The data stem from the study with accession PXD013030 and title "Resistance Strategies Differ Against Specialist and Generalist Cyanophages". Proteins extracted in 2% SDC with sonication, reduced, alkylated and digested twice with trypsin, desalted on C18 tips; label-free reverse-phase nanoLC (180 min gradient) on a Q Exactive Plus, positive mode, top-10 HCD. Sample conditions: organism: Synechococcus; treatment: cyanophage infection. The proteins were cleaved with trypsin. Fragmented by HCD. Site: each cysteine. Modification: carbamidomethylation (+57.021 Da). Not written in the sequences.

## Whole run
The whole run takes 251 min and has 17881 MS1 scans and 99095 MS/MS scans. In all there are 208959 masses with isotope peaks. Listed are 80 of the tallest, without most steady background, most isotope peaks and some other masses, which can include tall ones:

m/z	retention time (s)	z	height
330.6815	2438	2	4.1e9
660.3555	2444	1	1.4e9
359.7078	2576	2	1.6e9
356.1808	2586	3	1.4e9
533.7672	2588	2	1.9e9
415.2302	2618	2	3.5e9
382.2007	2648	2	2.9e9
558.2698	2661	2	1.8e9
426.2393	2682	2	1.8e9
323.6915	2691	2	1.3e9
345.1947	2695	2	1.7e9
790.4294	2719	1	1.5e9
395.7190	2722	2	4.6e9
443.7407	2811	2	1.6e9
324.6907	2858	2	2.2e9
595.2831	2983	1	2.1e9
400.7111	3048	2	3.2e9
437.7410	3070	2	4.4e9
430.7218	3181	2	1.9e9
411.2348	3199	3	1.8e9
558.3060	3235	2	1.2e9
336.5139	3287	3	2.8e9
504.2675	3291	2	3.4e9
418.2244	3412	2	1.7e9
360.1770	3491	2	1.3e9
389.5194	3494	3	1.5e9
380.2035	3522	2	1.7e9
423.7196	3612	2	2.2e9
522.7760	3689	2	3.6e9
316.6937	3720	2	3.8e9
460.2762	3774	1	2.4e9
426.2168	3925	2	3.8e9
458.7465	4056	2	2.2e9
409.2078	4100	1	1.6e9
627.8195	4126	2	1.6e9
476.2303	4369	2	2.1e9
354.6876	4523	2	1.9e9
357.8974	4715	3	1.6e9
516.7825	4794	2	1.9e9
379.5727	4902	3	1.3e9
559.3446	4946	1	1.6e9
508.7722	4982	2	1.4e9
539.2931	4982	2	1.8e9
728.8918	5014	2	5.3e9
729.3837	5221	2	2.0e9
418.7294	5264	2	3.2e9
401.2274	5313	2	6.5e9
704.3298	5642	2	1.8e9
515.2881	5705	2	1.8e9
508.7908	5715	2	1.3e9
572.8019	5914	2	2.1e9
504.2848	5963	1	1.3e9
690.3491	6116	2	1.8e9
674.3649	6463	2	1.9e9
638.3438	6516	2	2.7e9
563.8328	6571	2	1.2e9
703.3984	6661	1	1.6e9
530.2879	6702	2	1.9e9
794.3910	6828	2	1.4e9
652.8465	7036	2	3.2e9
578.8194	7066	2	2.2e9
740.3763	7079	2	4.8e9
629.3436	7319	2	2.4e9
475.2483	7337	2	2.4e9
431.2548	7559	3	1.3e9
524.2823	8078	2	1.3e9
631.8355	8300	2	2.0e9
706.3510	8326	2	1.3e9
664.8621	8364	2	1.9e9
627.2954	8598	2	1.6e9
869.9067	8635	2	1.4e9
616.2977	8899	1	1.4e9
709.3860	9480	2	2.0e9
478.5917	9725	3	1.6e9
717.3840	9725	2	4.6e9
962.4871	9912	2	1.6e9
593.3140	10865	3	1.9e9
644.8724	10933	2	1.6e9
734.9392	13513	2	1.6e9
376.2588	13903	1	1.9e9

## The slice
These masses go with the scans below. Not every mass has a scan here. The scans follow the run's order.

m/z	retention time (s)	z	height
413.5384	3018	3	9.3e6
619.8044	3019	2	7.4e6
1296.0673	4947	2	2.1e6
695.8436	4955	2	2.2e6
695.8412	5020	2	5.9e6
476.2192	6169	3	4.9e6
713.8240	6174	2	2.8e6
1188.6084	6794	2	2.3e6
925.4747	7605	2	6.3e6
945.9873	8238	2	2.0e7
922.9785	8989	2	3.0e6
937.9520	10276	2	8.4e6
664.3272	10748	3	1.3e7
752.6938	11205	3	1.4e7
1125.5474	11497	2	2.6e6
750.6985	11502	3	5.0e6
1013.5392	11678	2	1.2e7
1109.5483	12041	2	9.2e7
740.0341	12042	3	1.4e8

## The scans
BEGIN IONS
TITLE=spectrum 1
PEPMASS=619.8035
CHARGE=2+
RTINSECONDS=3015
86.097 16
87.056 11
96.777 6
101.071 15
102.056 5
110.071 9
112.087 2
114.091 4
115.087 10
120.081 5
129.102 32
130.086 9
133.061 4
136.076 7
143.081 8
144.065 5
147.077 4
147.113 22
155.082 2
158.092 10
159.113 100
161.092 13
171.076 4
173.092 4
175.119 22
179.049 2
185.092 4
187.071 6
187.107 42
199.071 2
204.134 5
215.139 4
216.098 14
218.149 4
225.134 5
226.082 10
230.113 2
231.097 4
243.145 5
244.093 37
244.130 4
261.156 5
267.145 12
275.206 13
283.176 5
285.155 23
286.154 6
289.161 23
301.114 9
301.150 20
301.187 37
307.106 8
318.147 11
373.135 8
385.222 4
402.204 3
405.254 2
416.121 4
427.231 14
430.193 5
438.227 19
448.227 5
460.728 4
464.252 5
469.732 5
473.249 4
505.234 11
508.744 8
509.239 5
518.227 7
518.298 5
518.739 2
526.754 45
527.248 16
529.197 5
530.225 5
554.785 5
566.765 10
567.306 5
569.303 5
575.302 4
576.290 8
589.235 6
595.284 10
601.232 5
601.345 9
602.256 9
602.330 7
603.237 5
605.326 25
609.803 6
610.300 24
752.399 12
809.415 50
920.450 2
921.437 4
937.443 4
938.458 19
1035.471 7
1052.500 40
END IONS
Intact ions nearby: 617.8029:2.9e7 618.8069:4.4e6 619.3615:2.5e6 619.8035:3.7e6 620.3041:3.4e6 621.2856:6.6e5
Ions assigned: 147.11 (y1 +K); 275.21 (y2 +K); 518.30 (y5 +GGE); 605.33 (y6 +S); 752.40 (y7 +F); 809.42 (y8 +G); 938.46 (y9 +E); 469.73 (y9²⁺); 1052.50 (y10 +N); 526.75 (y10²⁺); 576.29 (y11²⁺ +V); 187.11 (b2 +SV); 301.15 (b3 +N); 430.19 (b4 +E); 129.10 (y1-H2O); 130.09 (y1-NH3); 920.45 (y9-H2O); 921.44 (y9-NH3); 460.73 (y9-H2O²⁺); 1035.47 (y10-NH3); 159.11 (a2); 226.08 (int(GGE-H2O)); 244.09 (int(GGE)); 301.11 (int(NEG)); 87.06 (imm. N); 102.06 (imm. E); 120.08 (imm. F)
Proposed sequence: SVNEGFSGGEKK, probability 99%

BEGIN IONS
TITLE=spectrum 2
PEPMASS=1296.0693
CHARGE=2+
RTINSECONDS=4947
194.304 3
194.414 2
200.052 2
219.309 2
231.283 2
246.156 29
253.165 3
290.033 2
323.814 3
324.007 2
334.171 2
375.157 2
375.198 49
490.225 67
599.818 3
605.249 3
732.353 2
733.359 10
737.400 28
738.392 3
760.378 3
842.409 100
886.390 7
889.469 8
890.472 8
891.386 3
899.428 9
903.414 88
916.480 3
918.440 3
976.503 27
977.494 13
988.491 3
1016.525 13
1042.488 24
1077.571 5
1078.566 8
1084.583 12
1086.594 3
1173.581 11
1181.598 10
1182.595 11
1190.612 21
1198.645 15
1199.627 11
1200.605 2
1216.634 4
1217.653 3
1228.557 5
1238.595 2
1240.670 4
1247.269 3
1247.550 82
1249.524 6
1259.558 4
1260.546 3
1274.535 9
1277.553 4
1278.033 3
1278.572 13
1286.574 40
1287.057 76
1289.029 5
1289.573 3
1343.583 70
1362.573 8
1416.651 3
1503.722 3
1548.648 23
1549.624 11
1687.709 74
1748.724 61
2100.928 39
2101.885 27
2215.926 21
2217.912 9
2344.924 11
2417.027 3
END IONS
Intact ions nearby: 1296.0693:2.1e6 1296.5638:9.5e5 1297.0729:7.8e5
Ions assigned: 246.16 (y2 +AR); 375.20 (y3 +E); 490.23 (y4 +D); 605.25 (y5 +D); 903.41 (y8 +QVA); 1247.55 (y12); 1362.57 (y13 +D); 1548.65 (y15 +GE); 1748.72 (y17 +AE); 842.41 (b7); 1042.49 (b9 +AE); 1228.56 (b11 +GE); 1343.58 (b12 +D); 1687.71 (b16); 2215.93 (b21); 886.39 (y8-NH3); 253.17 (b2-NH3); 1287.06 (precursor-NH3²⁺)
Proposed sequence: LRQNQSDAEGEDASADQVADDEAR selected as M+1, probability 90%

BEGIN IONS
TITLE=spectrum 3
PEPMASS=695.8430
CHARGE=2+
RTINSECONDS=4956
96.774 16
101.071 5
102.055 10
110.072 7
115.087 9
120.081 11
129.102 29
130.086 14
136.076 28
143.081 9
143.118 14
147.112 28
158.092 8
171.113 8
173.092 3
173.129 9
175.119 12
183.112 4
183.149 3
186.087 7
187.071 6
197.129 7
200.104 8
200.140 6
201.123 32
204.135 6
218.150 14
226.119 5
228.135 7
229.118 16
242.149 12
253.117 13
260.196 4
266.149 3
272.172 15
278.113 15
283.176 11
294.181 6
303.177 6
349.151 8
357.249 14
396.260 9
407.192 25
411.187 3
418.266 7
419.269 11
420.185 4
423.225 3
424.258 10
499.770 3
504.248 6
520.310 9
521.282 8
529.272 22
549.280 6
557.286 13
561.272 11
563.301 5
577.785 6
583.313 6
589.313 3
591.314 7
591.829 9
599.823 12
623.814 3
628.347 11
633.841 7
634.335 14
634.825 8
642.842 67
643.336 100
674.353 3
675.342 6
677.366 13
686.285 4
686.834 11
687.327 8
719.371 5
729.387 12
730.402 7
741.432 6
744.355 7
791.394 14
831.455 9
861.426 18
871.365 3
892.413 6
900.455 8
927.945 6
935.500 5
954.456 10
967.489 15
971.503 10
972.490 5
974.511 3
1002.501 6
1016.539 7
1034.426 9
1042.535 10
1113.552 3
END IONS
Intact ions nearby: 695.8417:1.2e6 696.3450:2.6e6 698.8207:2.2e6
Ions assigned: 147.11 (y1 +K); 260.20 (y2 +L); 357.25 (y3 +P); 520.31 (y4 +Y); 900.46 (y7 +NHE); 971.50 (y8 +A); 1042.54 (y9 +A); 1113.55 (y10 +A); 557.29 (y10²⁺); 278.11 (b3 +GGY); 349.15 (b4 +A); 420.19 (b5 +A); 871.37 (b9); 1034.43 (b10 +Y); 129.10 (y1-H2O); 130.09 (y1-NH3); 954.46 (y8-NH3); 686.83 (precursor-H2O²⁺); 687.33 (precursor-NH3²⁺); 102.06 (imm. E); 110.07 (imm. H); 136.08 (imm. Y)
Proposed sequence: GGYAAANHEYPLK, probability 99%

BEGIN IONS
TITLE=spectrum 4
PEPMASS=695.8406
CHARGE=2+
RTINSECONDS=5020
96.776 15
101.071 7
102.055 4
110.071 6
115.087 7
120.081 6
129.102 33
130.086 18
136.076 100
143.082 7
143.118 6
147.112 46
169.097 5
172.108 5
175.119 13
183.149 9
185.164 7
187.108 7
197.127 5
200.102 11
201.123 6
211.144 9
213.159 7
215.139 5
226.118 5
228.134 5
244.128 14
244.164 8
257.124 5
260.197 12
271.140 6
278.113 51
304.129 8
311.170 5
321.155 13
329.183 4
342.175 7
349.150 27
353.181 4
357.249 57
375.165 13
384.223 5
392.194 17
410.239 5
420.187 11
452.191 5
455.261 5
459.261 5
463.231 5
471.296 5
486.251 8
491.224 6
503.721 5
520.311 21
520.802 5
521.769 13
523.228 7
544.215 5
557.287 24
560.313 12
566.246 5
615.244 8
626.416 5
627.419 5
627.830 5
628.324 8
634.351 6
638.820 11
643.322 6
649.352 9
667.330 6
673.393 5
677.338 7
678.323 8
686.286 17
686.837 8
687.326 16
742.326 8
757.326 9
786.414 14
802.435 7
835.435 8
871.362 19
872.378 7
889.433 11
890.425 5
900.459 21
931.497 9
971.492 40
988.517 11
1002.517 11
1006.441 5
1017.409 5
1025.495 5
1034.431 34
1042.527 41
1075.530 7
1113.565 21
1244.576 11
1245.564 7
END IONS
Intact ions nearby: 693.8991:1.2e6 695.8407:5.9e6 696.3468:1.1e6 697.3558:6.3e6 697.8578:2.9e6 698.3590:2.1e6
The same precursor as scan 3. The peaks in common include scan 3's y2, y3, y4, y7, y8, y9, y10 and y10²⁺.
Ions assigned: 147.11 (y1 +K); 260.20 (y2 +L); 357.25 (y3 +P); 520.31 (y4 +Y); 649.35 (y5 +E); 786.41 (y6 +H); 900.46 (y7 +N); 971.49 (y8 +A); 486.25 (y8²⁺); 1042.53 (y9 +A); 521.77 (y9²⁺); 1113.57 (y10 +A); 557.29 (y10²⁺); 638.82 (y11²⁺ +Y); 667.33 (y12²⁺ +G); 278.11 (b3 +GGY); 349.15 (b4 +A); 420.19 (b5 +A); 491.22 (b6 +A); 742.33 (b8 +NH); 871.36 (b9 +E); 1034.43 (b10 +Y); 566.25 (b11²⁺ +P); 1244.58 (b12 +L); 129.10 (y1-H2O); 130.09 (y1-NH3); 1025.50 (y9-NH3); 1017.41 (b10-NH3); 321.16 (a4); 392.19 (a5); 463.23 (a6); 1006.44 (a10); 686.84 (precursor-H2O²⁺); 687.33 (precursor-NH3²⁺); 115.09 (int(AA-CO)); 143.08 (int(AA)); 183.15 (int(PL-CO)); 211.14 (int(PL)); 257.12 (int(AAN)); 452.19 (int(ANHE)); 544.22 (int(NHEY)); 102.06 (imm. E); 110.07 (imm. H); 136.08 (imm. Y)
Proposed sequence: GGYAAANHEYPLK, probability 99%

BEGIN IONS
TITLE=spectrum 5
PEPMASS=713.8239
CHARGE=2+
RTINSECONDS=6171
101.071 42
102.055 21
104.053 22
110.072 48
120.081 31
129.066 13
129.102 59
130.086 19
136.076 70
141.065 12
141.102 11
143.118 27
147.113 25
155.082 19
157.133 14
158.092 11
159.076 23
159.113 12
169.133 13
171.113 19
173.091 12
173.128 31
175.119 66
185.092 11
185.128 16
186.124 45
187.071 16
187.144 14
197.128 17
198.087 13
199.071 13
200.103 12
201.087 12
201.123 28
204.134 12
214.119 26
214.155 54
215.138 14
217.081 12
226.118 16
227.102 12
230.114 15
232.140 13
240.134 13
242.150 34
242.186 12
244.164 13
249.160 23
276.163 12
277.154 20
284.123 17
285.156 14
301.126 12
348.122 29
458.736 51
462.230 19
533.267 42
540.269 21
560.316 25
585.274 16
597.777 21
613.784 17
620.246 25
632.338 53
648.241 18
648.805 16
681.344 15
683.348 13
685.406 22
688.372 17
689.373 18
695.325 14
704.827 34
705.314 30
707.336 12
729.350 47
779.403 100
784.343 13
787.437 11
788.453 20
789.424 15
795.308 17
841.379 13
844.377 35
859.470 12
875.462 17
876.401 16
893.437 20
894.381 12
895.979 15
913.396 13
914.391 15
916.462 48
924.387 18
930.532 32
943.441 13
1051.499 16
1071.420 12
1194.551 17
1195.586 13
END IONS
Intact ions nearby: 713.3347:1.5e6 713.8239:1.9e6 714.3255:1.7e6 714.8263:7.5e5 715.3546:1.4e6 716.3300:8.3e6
Ions assigned: 175.12 (y1 +R); 462.23 (y4 +ASE); 533.27 (y5 +A); 632.34 (y6 +V); 779.40 (y7 +F); 916.46 (y8 +H); 458.74 (y8²⁺); 540.27 (y9²⁺ +Y); 1194.55 (y10 +D); 597.78 (y10²⁺); 348.12 (b3 +MTD); 648.24 (b5 +YH); 795.31 (b6 +F); 894.38 (b7 +V); 158.09 (y1-NH3); 620.25 (a5); 705.31 (precursor-NH3²⁺); 230.11 (int(AAS)); 242.15 (int(VAA)); 102.06 (imm. E); 104.05 (imm. M); 110.07 (imm. H); 120.08 (imm. F); 136.08 (imm. Y)
Proposed sequence: MTDYHFVAASER, probability 99%

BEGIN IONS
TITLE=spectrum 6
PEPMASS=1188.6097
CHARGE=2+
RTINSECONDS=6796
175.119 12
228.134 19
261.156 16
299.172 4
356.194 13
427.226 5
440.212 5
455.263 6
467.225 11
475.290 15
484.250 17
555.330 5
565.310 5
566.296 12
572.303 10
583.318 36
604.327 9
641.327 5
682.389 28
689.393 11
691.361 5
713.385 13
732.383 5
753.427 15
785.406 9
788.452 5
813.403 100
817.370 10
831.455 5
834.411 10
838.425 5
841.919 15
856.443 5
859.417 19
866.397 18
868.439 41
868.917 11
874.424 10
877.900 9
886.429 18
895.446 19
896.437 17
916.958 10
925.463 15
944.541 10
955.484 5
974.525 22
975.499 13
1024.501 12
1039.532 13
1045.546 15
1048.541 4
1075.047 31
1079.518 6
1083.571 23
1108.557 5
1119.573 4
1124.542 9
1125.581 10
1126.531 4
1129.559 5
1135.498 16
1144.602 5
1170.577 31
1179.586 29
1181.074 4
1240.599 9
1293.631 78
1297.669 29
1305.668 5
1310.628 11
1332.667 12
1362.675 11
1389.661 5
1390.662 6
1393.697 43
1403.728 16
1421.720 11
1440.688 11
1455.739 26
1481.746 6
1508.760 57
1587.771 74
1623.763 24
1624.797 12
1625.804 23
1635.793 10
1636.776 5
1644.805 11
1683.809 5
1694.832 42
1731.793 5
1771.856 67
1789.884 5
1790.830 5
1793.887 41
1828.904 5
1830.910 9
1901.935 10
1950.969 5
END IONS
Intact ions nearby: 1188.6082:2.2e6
Ions assigned: 261.16 (y2 +NK); 475.29 (y4 +TL); 604.33 (y5 +E); 732.38 (y6 +Q); 895.45 (y7 +Y); 1024.50 (y8 +E); 1293.63 (y11 +PTA); 1421.72 (y12 +K); 1508.76 (y13 +S); 1623.76 (y14 +D); 1694.83 (y15 +A); 1793.89 (y16 +V); 975.50 (y18²⁺ +GV); 1039.53 (y20²⁺ +GA); 1075.05 (y21²⁺ +A); 228.13 (b2 +VQ); 299.17 (b3 +A); 356.19 (b4 +G); 427.23 (b5 +A); 484.25 (b6 +G); 583.32 (b7 +V); 682.39 (b8 +V); 753.43 (b9 +A); 868.44 (b10 +D); 955.48 (b11 +S); 1083.57 (b12 +K); 1481.75 (b16); 1644.81 (b17 +Y); 1901.94 (b19 +QE); 1403.73 (y12-H2O); 467.23 (b6-NH3); 565.31 (b7-H2O); 566.30 (b7-NH3); 1179.59 (precursor-H2O²⁺)
Proposed sequence: VQAGAGVVADSKPTAEYQETLNK, probability 99%

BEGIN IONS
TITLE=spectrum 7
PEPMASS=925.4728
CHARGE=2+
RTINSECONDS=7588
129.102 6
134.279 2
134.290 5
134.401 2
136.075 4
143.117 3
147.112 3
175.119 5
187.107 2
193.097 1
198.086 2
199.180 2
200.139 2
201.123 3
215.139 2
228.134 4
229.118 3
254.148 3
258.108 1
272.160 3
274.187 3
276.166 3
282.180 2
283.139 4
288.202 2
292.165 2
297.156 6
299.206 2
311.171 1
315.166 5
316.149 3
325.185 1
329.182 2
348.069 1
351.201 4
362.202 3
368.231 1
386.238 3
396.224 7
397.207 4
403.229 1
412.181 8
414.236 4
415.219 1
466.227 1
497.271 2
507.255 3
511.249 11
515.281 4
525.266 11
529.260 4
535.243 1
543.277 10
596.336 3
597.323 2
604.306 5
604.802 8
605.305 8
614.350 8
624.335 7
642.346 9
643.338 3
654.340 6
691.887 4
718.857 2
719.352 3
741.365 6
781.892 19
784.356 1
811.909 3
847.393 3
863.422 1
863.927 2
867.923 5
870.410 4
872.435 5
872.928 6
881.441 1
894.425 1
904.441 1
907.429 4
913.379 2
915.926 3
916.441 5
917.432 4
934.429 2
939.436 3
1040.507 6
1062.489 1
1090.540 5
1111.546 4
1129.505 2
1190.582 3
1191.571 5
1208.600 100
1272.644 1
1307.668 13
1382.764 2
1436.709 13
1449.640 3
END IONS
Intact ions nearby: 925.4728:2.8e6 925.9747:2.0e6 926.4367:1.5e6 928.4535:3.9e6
Ions assigned: 147.11 (y1 +K); 362.20 (y3 +SQ); 604.31 (y5 +NQ); 741.37 (y6 +H); 870.41 (y7 +E); 1040.51 (y9 +GL); 1111.55 (y10 +A); 1208.60 (y11 +P); 604.80 (y11²⁺); 1307.67 (y12 +V); 654.34 (y12²⁺); 1436.71 (y13 +E); 718.86 (y13²⁺); 811.91 (y15²⁺ +SV); 228.13 (b3 +GGI); 315.17 (b4 +S); 414.24 (b5 +V); 543.28 (b6 +E); 642.35 (b7 +V); 129.10 (y1-H2O); 1190.58 (y11-H2O); 1191.57 (y11-NH3); 297.16 (b4-H2O); 396.22 (b5-H2O); 525.27 (b6-H2O); 624.34 (b7-H2O); 200.14 (a3); 386.24 (a5); 515.28 (a6); 614.35 (a7); 187.11 (int(SV)); 201.12 (int(IS)); 229.12 (int(VE)); 316.15 (int(SVE)); 325.19 (int(VPAG)); 397.21 (int(EVPA)); 415.22 (int(SVEV)); 605.31 (int(PAGLEH)); 719.35 (y13²⁺ iso1)
Proposed sequence: GGISVEVPAGLEHNQSQK, probability 99%

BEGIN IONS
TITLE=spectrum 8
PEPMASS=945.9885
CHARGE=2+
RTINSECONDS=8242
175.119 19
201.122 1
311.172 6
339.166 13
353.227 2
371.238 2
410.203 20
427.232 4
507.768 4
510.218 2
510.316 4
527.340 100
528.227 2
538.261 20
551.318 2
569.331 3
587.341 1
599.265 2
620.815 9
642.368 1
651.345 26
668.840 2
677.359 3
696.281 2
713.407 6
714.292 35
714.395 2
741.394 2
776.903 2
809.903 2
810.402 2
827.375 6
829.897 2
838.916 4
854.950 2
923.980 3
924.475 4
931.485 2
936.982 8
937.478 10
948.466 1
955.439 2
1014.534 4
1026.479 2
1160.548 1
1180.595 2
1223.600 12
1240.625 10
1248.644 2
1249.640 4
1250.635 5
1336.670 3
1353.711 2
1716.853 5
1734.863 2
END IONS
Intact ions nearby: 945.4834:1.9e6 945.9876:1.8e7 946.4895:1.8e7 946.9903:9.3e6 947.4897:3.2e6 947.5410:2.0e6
Ions assigned: 175.12 (y1 +R); 527.34 (y4 +PVR); 642.37 (y5 +D); 713.41 (y6 +A); 1014.53 (y9 +ATE); 507.77 (y9²⁺); 1240.63 (y11 +PE); 620.82 (y11²⁺); 1353.71 (y12 +L); 677.36 (y12²⁺); 741.39 (y13²⁺ +Q); 776.90 (y14²⁺ +A); 854.95 (y16²⁺ +GV); 339.17 (b4); 410.20 (b5 +A); 538.26 (b6 +Q); 651.35 (b7 +L); 1716.85 (b17); 510.32 (y4-NH3); 1223.60 (y11-NH3); 668.84 (y12-NH3²⁺); 1160.55 (b12-H2O); 311.17 (a4); 936.98 (precursor-H2O²⁺); 937.48 (precursor-NH3²⁺); 353.23 (int(PVR)); 528.23 (int(PEATE)); 599.27 (int(PEATEA))
Proposed sequence: (pyro)-QAGVAQLPEATEADPVRR, probability 99%

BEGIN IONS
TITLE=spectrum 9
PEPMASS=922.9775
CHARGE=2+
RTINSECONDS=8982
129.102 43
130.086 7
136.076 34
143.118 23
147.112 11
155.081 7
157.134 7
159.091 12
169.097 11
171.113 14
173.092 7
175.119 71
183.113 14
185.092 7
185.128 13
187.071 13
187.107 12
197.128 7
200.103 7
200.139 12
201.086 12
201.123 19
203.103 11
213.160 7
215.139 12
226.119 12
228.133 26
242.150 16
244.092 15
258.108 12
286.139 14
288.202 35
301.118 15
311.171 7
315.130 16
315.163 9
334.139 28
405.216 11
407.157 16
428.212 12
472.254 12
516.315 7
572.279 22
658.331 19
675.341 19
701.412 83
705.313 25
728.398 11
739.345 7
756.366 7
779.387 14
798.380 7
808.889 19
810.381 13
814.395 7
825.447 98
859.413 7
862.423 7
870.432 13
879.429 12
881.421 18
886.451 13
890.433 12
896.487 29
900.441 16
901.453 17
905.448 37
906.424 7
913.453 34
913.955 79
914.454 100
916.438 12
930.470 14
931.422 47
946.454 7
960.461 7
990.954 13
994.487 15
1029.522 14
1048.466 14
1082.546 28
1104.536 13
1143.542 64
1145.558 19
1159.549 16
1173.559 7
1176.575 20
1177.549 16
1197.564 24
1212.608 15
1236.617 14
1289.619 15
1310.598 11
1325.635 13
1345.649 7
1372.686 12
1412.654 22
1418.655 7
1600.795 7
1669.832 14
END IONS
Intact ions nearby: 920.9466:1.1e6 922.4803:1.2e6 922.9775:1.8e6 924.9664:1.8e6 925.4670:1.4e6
Ions assigned: 175.12 (y1 +R); 288.20 (y2 +L); 701.41 (y5 +LNW); 930.47 (y7 +ND); 1372.69 (y12); 1600.80 (y14 +VE); 472.25 (b4); 914.45 (b9); 1143.54 (b11 +ND); 572.28 (b11²⁺); 1669.83 (b15); 870.43 (y15-NH3²⁺); 798.38 (b8-NH3); 913.45 (precursor-H2O²⁺); 913.96 (precursor-NH3²⁺); 159.09 (imm. W)
Proposed sequence: SRVESGQAVNDLNWLR selected as M+1, probability 55%; or something else, probability 45%

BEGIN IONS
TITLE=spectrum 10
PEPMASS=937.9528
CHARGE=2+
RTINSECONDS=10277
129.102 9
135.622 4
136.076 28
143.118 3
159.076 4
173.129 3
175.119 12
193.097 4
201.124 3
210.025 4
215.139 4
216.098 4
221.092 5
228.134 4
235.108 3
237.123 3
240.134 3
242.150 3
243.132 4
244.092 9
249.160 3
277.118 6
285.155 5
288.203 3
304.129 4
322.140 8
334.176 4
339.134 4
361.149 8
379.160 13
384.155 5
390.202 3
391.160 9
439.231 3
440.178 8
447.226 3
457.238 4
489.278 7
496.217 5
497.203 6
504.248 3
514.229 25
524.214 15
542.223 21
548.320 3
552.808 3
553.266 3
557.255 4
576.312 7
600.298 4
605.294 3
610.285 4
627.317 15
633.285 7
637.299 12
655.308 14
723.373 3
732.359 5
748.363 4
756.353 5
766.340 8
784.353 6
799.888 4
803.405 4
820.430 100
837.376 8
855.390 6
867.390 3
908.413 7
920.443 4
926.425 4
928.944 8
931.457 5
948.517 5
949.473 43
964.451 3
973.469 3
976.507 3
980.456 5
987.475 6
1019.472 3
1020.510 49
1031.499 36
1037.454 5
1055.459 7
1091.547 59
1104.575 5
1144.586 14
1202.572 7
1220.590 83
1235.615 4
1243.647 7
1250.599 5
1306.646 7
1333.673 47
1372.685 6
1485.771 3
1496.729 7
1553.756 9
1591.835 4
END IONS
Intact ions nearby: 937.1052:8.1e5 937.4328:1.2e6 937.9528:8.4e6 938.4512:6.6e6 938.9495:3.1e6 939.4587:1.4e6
Ions assigned: 175.12 (y1 +R); 288.20 (y2 +L); 489.28 (y5 +GGS); 576.31 (y6 +S); 723.37 (y7 +F); 820.43 (y8 +P); 949.47 (y9 +E); 1020.51 (y10 +A); 1091.55 (y11 +A); 1220.59 (y12 +E); 1333.67 (y13 +I); 1496.73 (y14 +Y); 1553.76 (y15 +G); 159.08 (b2 +TG); 322.14 (b3 +Y); 379.16 (b4 +G); 542.22 (b5 +Y); 655.31 (b6 +I); 784.35 (b7 +E); 855.39 (b8 +A); 926.43 (b9 +A); 1055.46 (b10 +E); 803.41 (y8-NH3); 931.46 (y9-H2O); 1202.57 (y12-H2O); 304.13 (b3-H2O); 361.15 (b4-H2O); 524.21 (b5-H2O); 637.30 (b6-H2O); 766.34 (b7-H2O); 837.38 (b8-H2O); 908.41 (b9-H2O); 1037.45 (b10-H2O); 514.23 (a5); 627.32 (a6); 756.35 (a7); 928.94 (precursor-H2O²⁺); 173.13 (int(SL-CO)); 193.10 (int(GY-CO)); 201.12 (int(SL)); 215.14 (int(IE-CO)); 221.09 (int(GY)); 235.11 (int(FS)); 243.13 (int(IE)); 334.18 (int(GYI)); 384.16 (int(YGY)); 136.08 (imm. Y)
Proposed sequence: TGYGYIEAAEPFSGGSLR, probability 99%

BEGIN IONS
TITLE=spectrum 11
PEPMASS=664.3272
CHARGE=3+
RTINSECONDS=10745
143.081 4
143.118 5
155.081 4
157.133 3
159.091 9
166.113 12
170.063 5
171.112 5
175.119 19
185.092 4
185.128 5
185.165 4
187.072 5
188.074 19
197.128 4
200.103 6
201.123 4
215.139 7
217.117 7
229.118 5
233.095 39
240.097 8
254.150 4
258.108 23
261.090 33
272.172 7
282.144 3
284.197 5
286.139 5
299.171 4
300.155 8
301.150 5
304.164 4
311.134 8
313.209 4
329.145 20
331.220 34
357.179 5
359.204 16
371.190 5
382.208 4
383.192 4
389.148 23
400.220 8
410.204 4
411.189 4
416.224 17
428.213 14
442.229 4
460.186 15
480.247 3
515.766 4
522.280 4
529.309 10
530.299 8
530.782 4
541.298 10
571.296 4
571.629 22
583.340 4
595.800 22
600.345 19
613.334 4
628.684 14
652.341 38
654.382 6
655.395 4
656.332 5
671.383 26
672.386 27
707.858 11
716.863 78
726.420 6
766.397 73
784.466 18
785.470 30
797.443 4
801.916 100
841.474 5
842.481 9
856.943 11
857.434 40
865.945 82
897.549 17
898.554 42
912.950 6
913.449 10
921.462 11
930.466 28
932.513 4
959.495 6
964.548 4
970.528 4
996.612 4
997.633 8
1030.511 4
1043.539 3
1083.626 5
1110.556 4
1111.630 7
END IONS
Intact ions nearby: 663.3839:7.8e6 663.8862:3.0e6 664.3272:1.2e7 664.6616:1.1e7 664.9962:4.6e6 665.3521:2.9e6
Ions assigned: 175.12 (y1 +R); 331.22 (y2 +R); 166.11 (y2²⁺); 595.80 (y10²⁺); 652.34 (y11²⁺ +L); 716.86 (y12²⁺ +E); 766.40 (y13²⁺ +V); 801.92 (y14²⁺ +A); 865.95 (y15²⁺ +Q); 930.47 (y16²⁺ +E); 261.09 (b2 +ME); 389.15 (b3 +Q); 460.19 (b4 +A); 313.21 (y2-H2O); 571.30 (y5-NH3); 707.86 (y12-H2O²⁺); 856.94 (y15-H2O²⁺); 857.43 (y15-NH3²⁺); 921.46 (y16-H2O²⁺); 233.10 (a2); 143.12 (int(AV-CO)); 157.13 (int(LA-CO)); 171.11 (int(AV)); 185.13 (int(LA)); 187.07 (int(AD)); 197.13 (int(TL-H2O)); 200.10 (int(QA)); 201.12 (int(VE-CO)); 215.14 (int(TL)); 229.12 (int(VE)); 282.14 (int(AVE-H2O)); 299.17 (int(QAV)); 300.16 (int(AVE)); 371.19 (int(LAAD))
Proposed sequence: MEQAVELMQETLAADRR, probability 99%
Probable second peptide in the scan: AADAVLLAAIGSPR, charge 2, m/z 662.88; its peaks: 143.08 (b2); 258.11 (b3); 272.17 (y2); 329.15 (b4); 359.20 (y3); 416.22 (y4); 428.21 (b5); 529.31 (y5); 541.30 (b6); 600.35 (y6); 654.38 (b7); 671.38 (y7); 784.47 (y8); 897.55 (y9); 996.61 (y10)

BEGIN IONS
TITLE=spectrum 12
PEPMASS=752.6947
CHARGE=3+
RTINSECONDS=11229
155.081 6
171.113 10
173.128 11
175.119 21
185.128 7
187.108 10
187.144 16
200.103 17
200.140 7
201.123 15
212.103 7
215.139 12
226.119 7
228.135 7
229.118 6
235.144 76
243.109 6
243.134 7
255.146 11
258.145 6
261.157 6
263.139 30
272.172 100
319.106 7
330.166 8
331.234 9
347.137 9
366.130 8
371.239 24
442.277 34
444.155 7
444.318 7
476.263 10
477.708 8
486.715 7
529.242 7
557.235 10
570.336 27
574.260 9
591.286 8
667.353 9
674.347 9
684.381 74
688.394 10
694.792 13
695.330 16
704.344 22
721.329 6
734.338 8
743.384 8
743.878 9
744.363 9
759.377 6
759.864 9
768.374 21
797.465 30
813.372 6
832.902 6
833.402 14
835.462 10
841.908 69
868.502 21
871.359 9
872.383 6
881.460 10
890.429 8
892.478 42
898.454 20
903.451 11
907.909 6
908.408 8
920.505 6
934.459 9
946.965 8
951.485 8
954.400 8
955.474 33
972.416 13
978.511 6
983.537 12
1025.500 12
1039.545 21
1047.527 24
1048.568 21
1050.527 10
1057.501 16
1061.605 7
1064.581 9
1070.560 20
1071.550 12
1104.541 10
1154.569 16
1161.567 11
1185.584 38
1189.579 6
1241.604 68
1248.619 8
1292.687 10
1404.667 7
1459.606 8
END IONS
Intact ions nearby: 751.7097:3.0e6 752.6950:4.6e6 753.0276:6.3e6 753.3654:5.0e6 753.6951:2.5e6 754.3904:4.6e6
Ions assigned: no ion series assigned
Proposed sequence: no reliable match

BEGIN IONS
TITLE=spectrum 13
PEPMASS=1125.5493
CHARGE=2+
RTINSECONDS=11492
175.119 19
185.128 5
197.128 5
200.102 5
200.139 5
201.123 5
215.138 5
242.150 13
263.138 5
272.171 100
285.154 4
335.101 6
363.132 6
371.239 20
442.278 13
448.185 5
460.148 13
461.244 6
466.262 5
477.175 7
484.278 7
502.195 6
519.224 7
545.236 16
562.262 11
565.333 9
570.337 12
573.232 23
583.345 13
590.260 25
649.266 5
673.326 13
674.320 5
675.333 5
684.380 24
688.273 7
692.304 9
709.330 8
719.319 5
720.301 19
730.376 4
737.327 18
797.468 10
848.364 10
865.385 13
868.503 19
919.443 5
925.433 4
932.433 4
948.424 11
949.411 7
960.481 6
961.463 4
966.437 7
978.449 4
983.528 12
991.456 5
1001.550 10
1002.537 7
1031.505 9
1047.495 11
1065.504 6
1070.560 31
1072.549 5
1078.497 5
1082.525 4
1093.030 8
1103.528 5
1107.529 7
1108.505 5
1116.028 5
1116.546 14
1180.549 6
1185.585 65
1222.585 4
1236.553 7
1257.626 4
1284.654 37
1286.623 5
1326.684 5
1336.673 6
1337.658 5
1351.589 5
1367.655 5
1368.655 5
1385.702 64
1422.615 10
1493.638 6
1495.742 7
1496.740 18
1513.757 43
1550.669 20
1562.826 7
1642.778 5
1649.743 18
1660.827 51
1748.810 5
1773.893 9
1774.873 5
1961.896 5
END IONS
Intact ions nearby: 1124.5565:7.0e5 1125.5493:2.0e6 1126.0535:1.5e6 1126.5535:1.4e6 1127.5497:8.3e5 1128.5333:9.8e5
Ions assigned: 175.12 (y1 +R); 272.17 (y2 +P); 371.24 (y3 +V); 442.28 (y4 +A); 570.34 (y5 +Q); 684.38 (y6 +N); 797.47 (y7 +L); 868.50 (y8 +A); 983.53 (y9 +D); 1070.56 (y10 +S); 1185.59 (y11 +D); 1284.65 (y12 +V); 1385.70 (y13 +T); 1513.76 (y14 +Q); 1660.83 (y15 +F); 1773.89 (y16 +L); 200.10 (b3 +AAG); 363.13 (b4 +M(diox)); 477.18 (b5 +N); 590.26 (b6 +L); 737.33 (b7 +F); 865.39 (b8 +Q); 966.44 (b9 +T); 1065.50 (b10 +V); 1495.74 (y14-H2O); 1496.74 (y14-NH3); 460.15 (b5-NH3); 573.23 (b6-NH3); 719.32 (b7-H2O); 720.30 (b7-NH3); 848.36 (b8-NH3); 948.42 (b9-H2O); 949.41 (b9-NH3); 1047.50 (b10-H2O); 1961.90 (b19-NH3); 562.26 (a6); 709.33 (a7); 1116.55 (precursor-H2O²⁺); 185.13 (int(AL)); 197.13 (int(VP)); 201.12 (int(TV)); 335.10 (int(GM(diox)N)); 448.19 (int(GM(diox)NL))
Proposed sequence: AAGM(diox)NLFQTVDSDALNQAVPR, probability 90%

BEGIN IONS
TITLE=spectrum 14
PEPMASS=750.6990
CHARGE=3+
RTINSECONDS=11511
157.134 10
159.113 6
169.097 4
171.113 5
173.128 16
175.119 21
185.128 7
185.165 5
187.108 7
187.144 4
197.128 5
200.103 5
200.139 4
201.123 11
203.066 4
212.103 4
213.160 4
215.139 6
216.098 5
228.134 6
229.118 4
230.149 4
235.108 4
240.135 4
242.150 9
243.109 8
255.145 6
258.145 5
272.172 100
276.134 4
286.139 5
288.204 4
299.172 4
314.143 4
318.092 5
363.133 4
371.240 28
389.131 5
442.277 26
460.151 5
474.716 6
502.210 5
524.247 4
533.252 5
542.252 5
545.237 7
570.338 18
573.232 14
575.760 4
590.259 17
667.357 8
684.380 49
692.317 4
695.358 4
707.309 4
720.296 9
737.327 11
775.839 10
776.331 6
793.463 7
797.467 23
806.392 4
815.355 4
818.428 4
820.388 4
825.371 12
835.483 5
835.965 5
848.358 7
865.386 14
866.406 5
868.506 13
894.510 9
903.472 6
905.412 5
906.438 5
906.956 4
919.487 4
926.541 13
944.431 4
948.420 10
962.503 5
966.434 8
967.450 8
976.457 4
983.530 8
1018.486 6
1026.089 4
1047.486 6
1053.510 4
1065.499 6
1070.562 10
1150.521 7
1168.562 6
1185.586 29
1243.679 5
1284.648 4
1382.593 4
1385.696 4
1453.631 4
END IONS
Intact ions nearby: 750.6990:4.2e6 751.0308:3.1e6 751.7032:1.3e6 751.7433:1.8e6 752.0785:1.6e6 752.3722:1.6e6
Same neutral mass as scan 13, in a different charge state and at about the same time. Recurring here: scan 13's y6, y7, y8, y9, y10, y11, y12 and y13.
Ions assigned: 175.12 (y1 +R); 272.17 (y2 +P); 371.24 (y3 +V); 442.28 (y4 +A); 570.34 (y5 +Q); 684.38 (y6 +N); 797.47 (y7 +L); 868.51 (y8 +A); 983.53 (y9 +D); 1070.56 (y10 +S); 1185.59 (y11 +D); 1284.65 (y12 +V); 1385.70 (y13 +T); 200.10 (b3 +AAG); 363.13 (b4 +M(diox)); 590.26 (b6 +NL); 737.33 (b7 +F); 865.39 (b8 +Q); 966.43 (b9 +T); 1065.50 (b10 +V); 1382.59 (b13 +DSD); 1453.63 (b14 +A); 255.15 (y2-NH3); 667.36 (y6-NH3); 1168.56 (y11-NH3); 460.15 (b5-NH3); 573.23 (b6-NH3); 720.30 (b7-NH3); 848.36 (b8-NH3); 948.42 (b9-H2O); 1047.49 (b10-H2O); 157.13 (int(AL-CO)); 171.11 (int(AV)); 173.13 (int(TV-CO)); 185.13 (int(AL)); 197.13 (int(VP)); 200.14 (int(NL-CO)); 201.12 (int(TV)); 203.07 (int(DS)); 228.13 (int(NL)); 243.11 (int(NQ)); 276.13 (int(FQ)); 299.17 (int(ALN)); 318.09 (int(DSD)); 389.13 (int(DSDA))
Proposed sequence: AAGM(diox)NLFQTVDSDALNQAVPR, probability 90%

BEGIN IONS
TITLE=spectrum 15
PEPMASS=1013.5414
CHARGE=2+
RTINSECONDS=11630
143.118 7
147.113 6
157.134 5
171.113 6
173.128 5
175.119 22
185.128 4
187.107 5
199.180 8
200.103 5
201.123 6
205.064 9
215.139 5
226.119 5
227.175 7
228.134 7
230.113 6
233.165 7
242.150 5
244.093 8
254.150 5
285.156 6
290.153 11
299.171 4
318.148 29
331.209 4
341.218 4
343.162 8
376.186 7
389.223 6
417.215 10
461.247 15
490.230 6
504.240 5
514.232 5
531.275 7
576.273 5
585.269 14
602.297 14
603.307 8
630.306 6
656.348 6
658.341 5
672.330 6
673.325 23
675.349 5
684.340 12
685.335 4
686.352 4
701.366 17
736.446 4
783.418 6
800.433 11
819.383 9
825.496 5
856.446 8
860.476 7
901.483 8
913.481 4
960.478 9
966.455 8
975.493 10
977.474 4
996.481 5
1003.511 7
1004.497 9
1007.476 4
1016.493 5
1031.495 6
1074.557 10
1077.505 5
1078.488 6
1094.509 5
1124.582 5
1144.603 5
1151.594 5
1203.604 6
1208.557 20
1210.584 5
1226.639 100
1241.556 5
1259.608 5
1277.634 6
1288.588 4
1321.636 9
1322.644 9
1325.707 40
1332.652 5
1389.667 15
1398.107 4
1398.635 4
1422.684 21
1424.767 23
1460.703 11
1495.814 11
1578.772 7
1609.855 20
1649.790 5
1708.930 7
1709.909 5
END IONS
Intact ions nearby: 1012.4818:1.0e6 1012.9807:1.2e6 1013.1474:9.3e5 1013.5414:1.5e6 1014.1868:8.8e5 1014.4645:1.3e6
Ions assigned: 175.12 (y1 +R); 331.21 (y3 +GV); 1016.49 (y9); 1226.64 (y11 +PL); 1325.71 (y12 +V); 1424.77 (y13 +V); 1495.81 (y14 +A); 1609.86 (y15 +N); 1708.93 (y16 +V); 205.06 (b2 +M(ox)G); 318.15 (b3 +L); 417.22 (b4 +V); 602.30 (b6 +NA); 701.37 (b7 +V); 800.43 (b8 +V); 254.15 (b3-CH4SO); 514.23 (b5-NH3); 585.27 (b6-NH3); 684.34 (b7-NH3); 290.15 (a3); 389.22 (a4); 143.12 (int(GL-CO)); 171.11 (int(GL)); 242.15 (int(QL)); 244.09 (int(DQ)); 285.16 (int(VNA))
Proposed sequence: M(ox)GLVNAVVPLDQLEAEGVR, probability 90%

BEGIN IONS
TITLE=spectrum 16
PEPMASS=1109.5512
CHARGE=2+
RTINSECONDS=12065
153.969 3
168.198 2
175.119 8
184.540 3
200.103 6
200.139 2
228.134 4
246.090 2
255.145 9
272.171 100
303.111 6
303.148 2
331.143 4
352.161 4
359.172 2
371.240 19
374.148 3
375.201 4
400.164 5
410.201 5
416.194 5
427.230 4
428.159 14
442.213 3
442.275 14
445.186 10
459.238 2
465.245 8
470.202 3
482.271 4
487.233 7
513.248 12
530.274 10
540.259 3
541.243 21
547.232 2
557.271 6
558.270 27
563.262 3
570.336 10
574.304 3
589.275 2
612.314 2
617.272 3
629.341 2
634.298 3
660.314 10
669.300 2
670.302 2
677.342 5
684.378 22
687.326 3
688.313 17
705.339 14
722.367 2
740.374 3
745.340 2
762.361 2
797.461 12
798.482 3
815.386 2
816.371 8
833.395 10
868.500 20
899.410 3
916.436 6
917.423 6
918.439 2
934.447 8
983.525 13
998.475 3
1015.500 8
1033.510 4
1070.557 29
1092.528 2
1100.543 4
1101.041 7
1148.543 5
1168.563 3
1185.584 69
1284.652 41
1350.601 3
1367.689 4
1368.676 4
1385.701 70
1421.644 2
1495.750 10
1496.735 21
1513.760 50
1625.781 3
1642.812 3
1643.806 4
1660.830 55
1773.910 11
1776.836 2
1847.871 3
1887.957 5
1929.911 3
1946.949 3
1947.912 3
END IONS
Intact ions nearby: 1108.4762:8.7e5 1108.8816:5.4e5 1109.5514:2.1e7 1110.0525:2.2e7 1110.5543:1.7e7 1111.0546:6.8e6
Against scan 14, the neutral mass is about 31.99 Da lighter. Shared peaks include scan 14's y6, y7, y8, y9, y10, y11, y12 and y13. Shifted by that mass: scan 14's b4 to 331.14, b6 to 558.27, b7 to 705.34, b8 to 833.40, b9 to 934.45.
Ions assigned: 175.12 (y1 +R); 272.17 (y2 +P); 371.24 (y3 +V); 442.28 (y4 +A); 570.34 (y5 +Q); 684.38 (y6 +N); 797.46 (y7 +L); 868.50 (y8 +A); 983.53 (y9 +D); 1070.56 (y10 +S); 1185.58 (y11 +D); 1284.65 (y12 +V); 1385.70 (y13 +T); 1513.76 (y14 +Q); 1660.83 (y15 +F); 1773.91 (y16 +L); 1887.96 (y17 +N); 200.10 (b3 +AAG); 331.14 (b4 +M); 445.19 (b5 +N); 558.27 (b6 +L); 705.34 (b7 +F); 833.40 (b8 +Q); 934.45 (b9 +T); 1033.51 (b10 +V); 1148.54 (b11 +D); 1350.60 (b13 +SD); 1421.64 (b14 +A); 1776.84 (b17 +LNQ); 1847.87 (b18 +A); 255.15 (y2-NH3); 1168.56 (y11-NH3); 1367.69 (y13-H2O); 1368.68 (y13-NH3); 1495.75 (y14-H2O); 1496.74 (y14-NH3); 1642.81 (y15-H2O); 1643.81 (y15-NH3); 428.16 (b5-NH3); 540.26 (b6-H2O); 541.24 (b6-NH3); 687.33 (b7-H2O); 688.31 (b7-NH3); 815.39 (b8-H2O); 816.37 (b8-NH3); 916.44 (b9-H2O); 917.42 (b9-NH3); 1015.50 (b10-H2O); 1929.91 (b19-NH3); 303.15 (a4); 530.27 (a6); 677.34 (a7); 1100.54 (precursor-H2O²⁺); 1101.04 (precursor-NH3²⁺); 200.14 (int(NL-CO)); 228.13 (int(NL)); 246.09 (int(MN)); 303.11 (int(GMN)); 359.17 (int(MNL)); 374.15 (int(AGMN)); 375.20 (int(NLF)); 416.19 (int(GMNL)); 427.23 (int(ALNQ))
Proposed sequence: AAGMNLFQTVDSDALNQAVPR, probability 99%

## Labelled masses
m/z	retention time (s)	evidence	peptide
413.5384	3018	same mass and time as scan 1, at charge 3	SVNEGFSGGEKK
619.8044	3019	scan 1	SVNEGFSGGEKK
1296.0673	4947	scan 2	LRQNQSDAEGEDASADQVADDEAR selected as M+1
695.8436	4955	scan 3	GGYAAANHEYPLK
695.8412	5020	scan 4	GGYAAANHEYPLK
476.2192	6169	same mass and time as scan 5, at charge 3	MTDYHFVAASER
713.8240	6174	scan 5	MTDYHFVAASER
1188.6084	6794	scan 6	VQAGAGVVADSKPTAEYQETLNK
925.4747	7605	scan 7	GGISVEVPAGLEHNQSQK
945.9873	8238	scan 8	(pyro)-QAGVAQLPEATEADPVRR
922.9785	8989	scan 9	SRVESGQAVNDLNWLR selected as M+1 (uncertain)
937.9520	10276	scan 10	TGYGYIEAAEPFSGGSLR
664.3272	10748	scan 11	MEQAVELMQETLAADRR
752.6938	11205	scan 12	unlabelled
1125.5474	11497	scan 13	AAGM(diox)NLFQTVDSDALNQAVPR
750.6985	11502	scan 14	AAGM(diox)NLFQTVDSDALNQAVPR
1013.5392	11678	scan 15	M(ox)GLVNAVVPLDQLEAEGVR
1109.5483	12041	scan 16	AAGMNLFQTVDSDALNQAVPR
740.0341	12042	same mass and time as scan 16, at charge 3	AAGMNLFQTVDSDALNQAVPR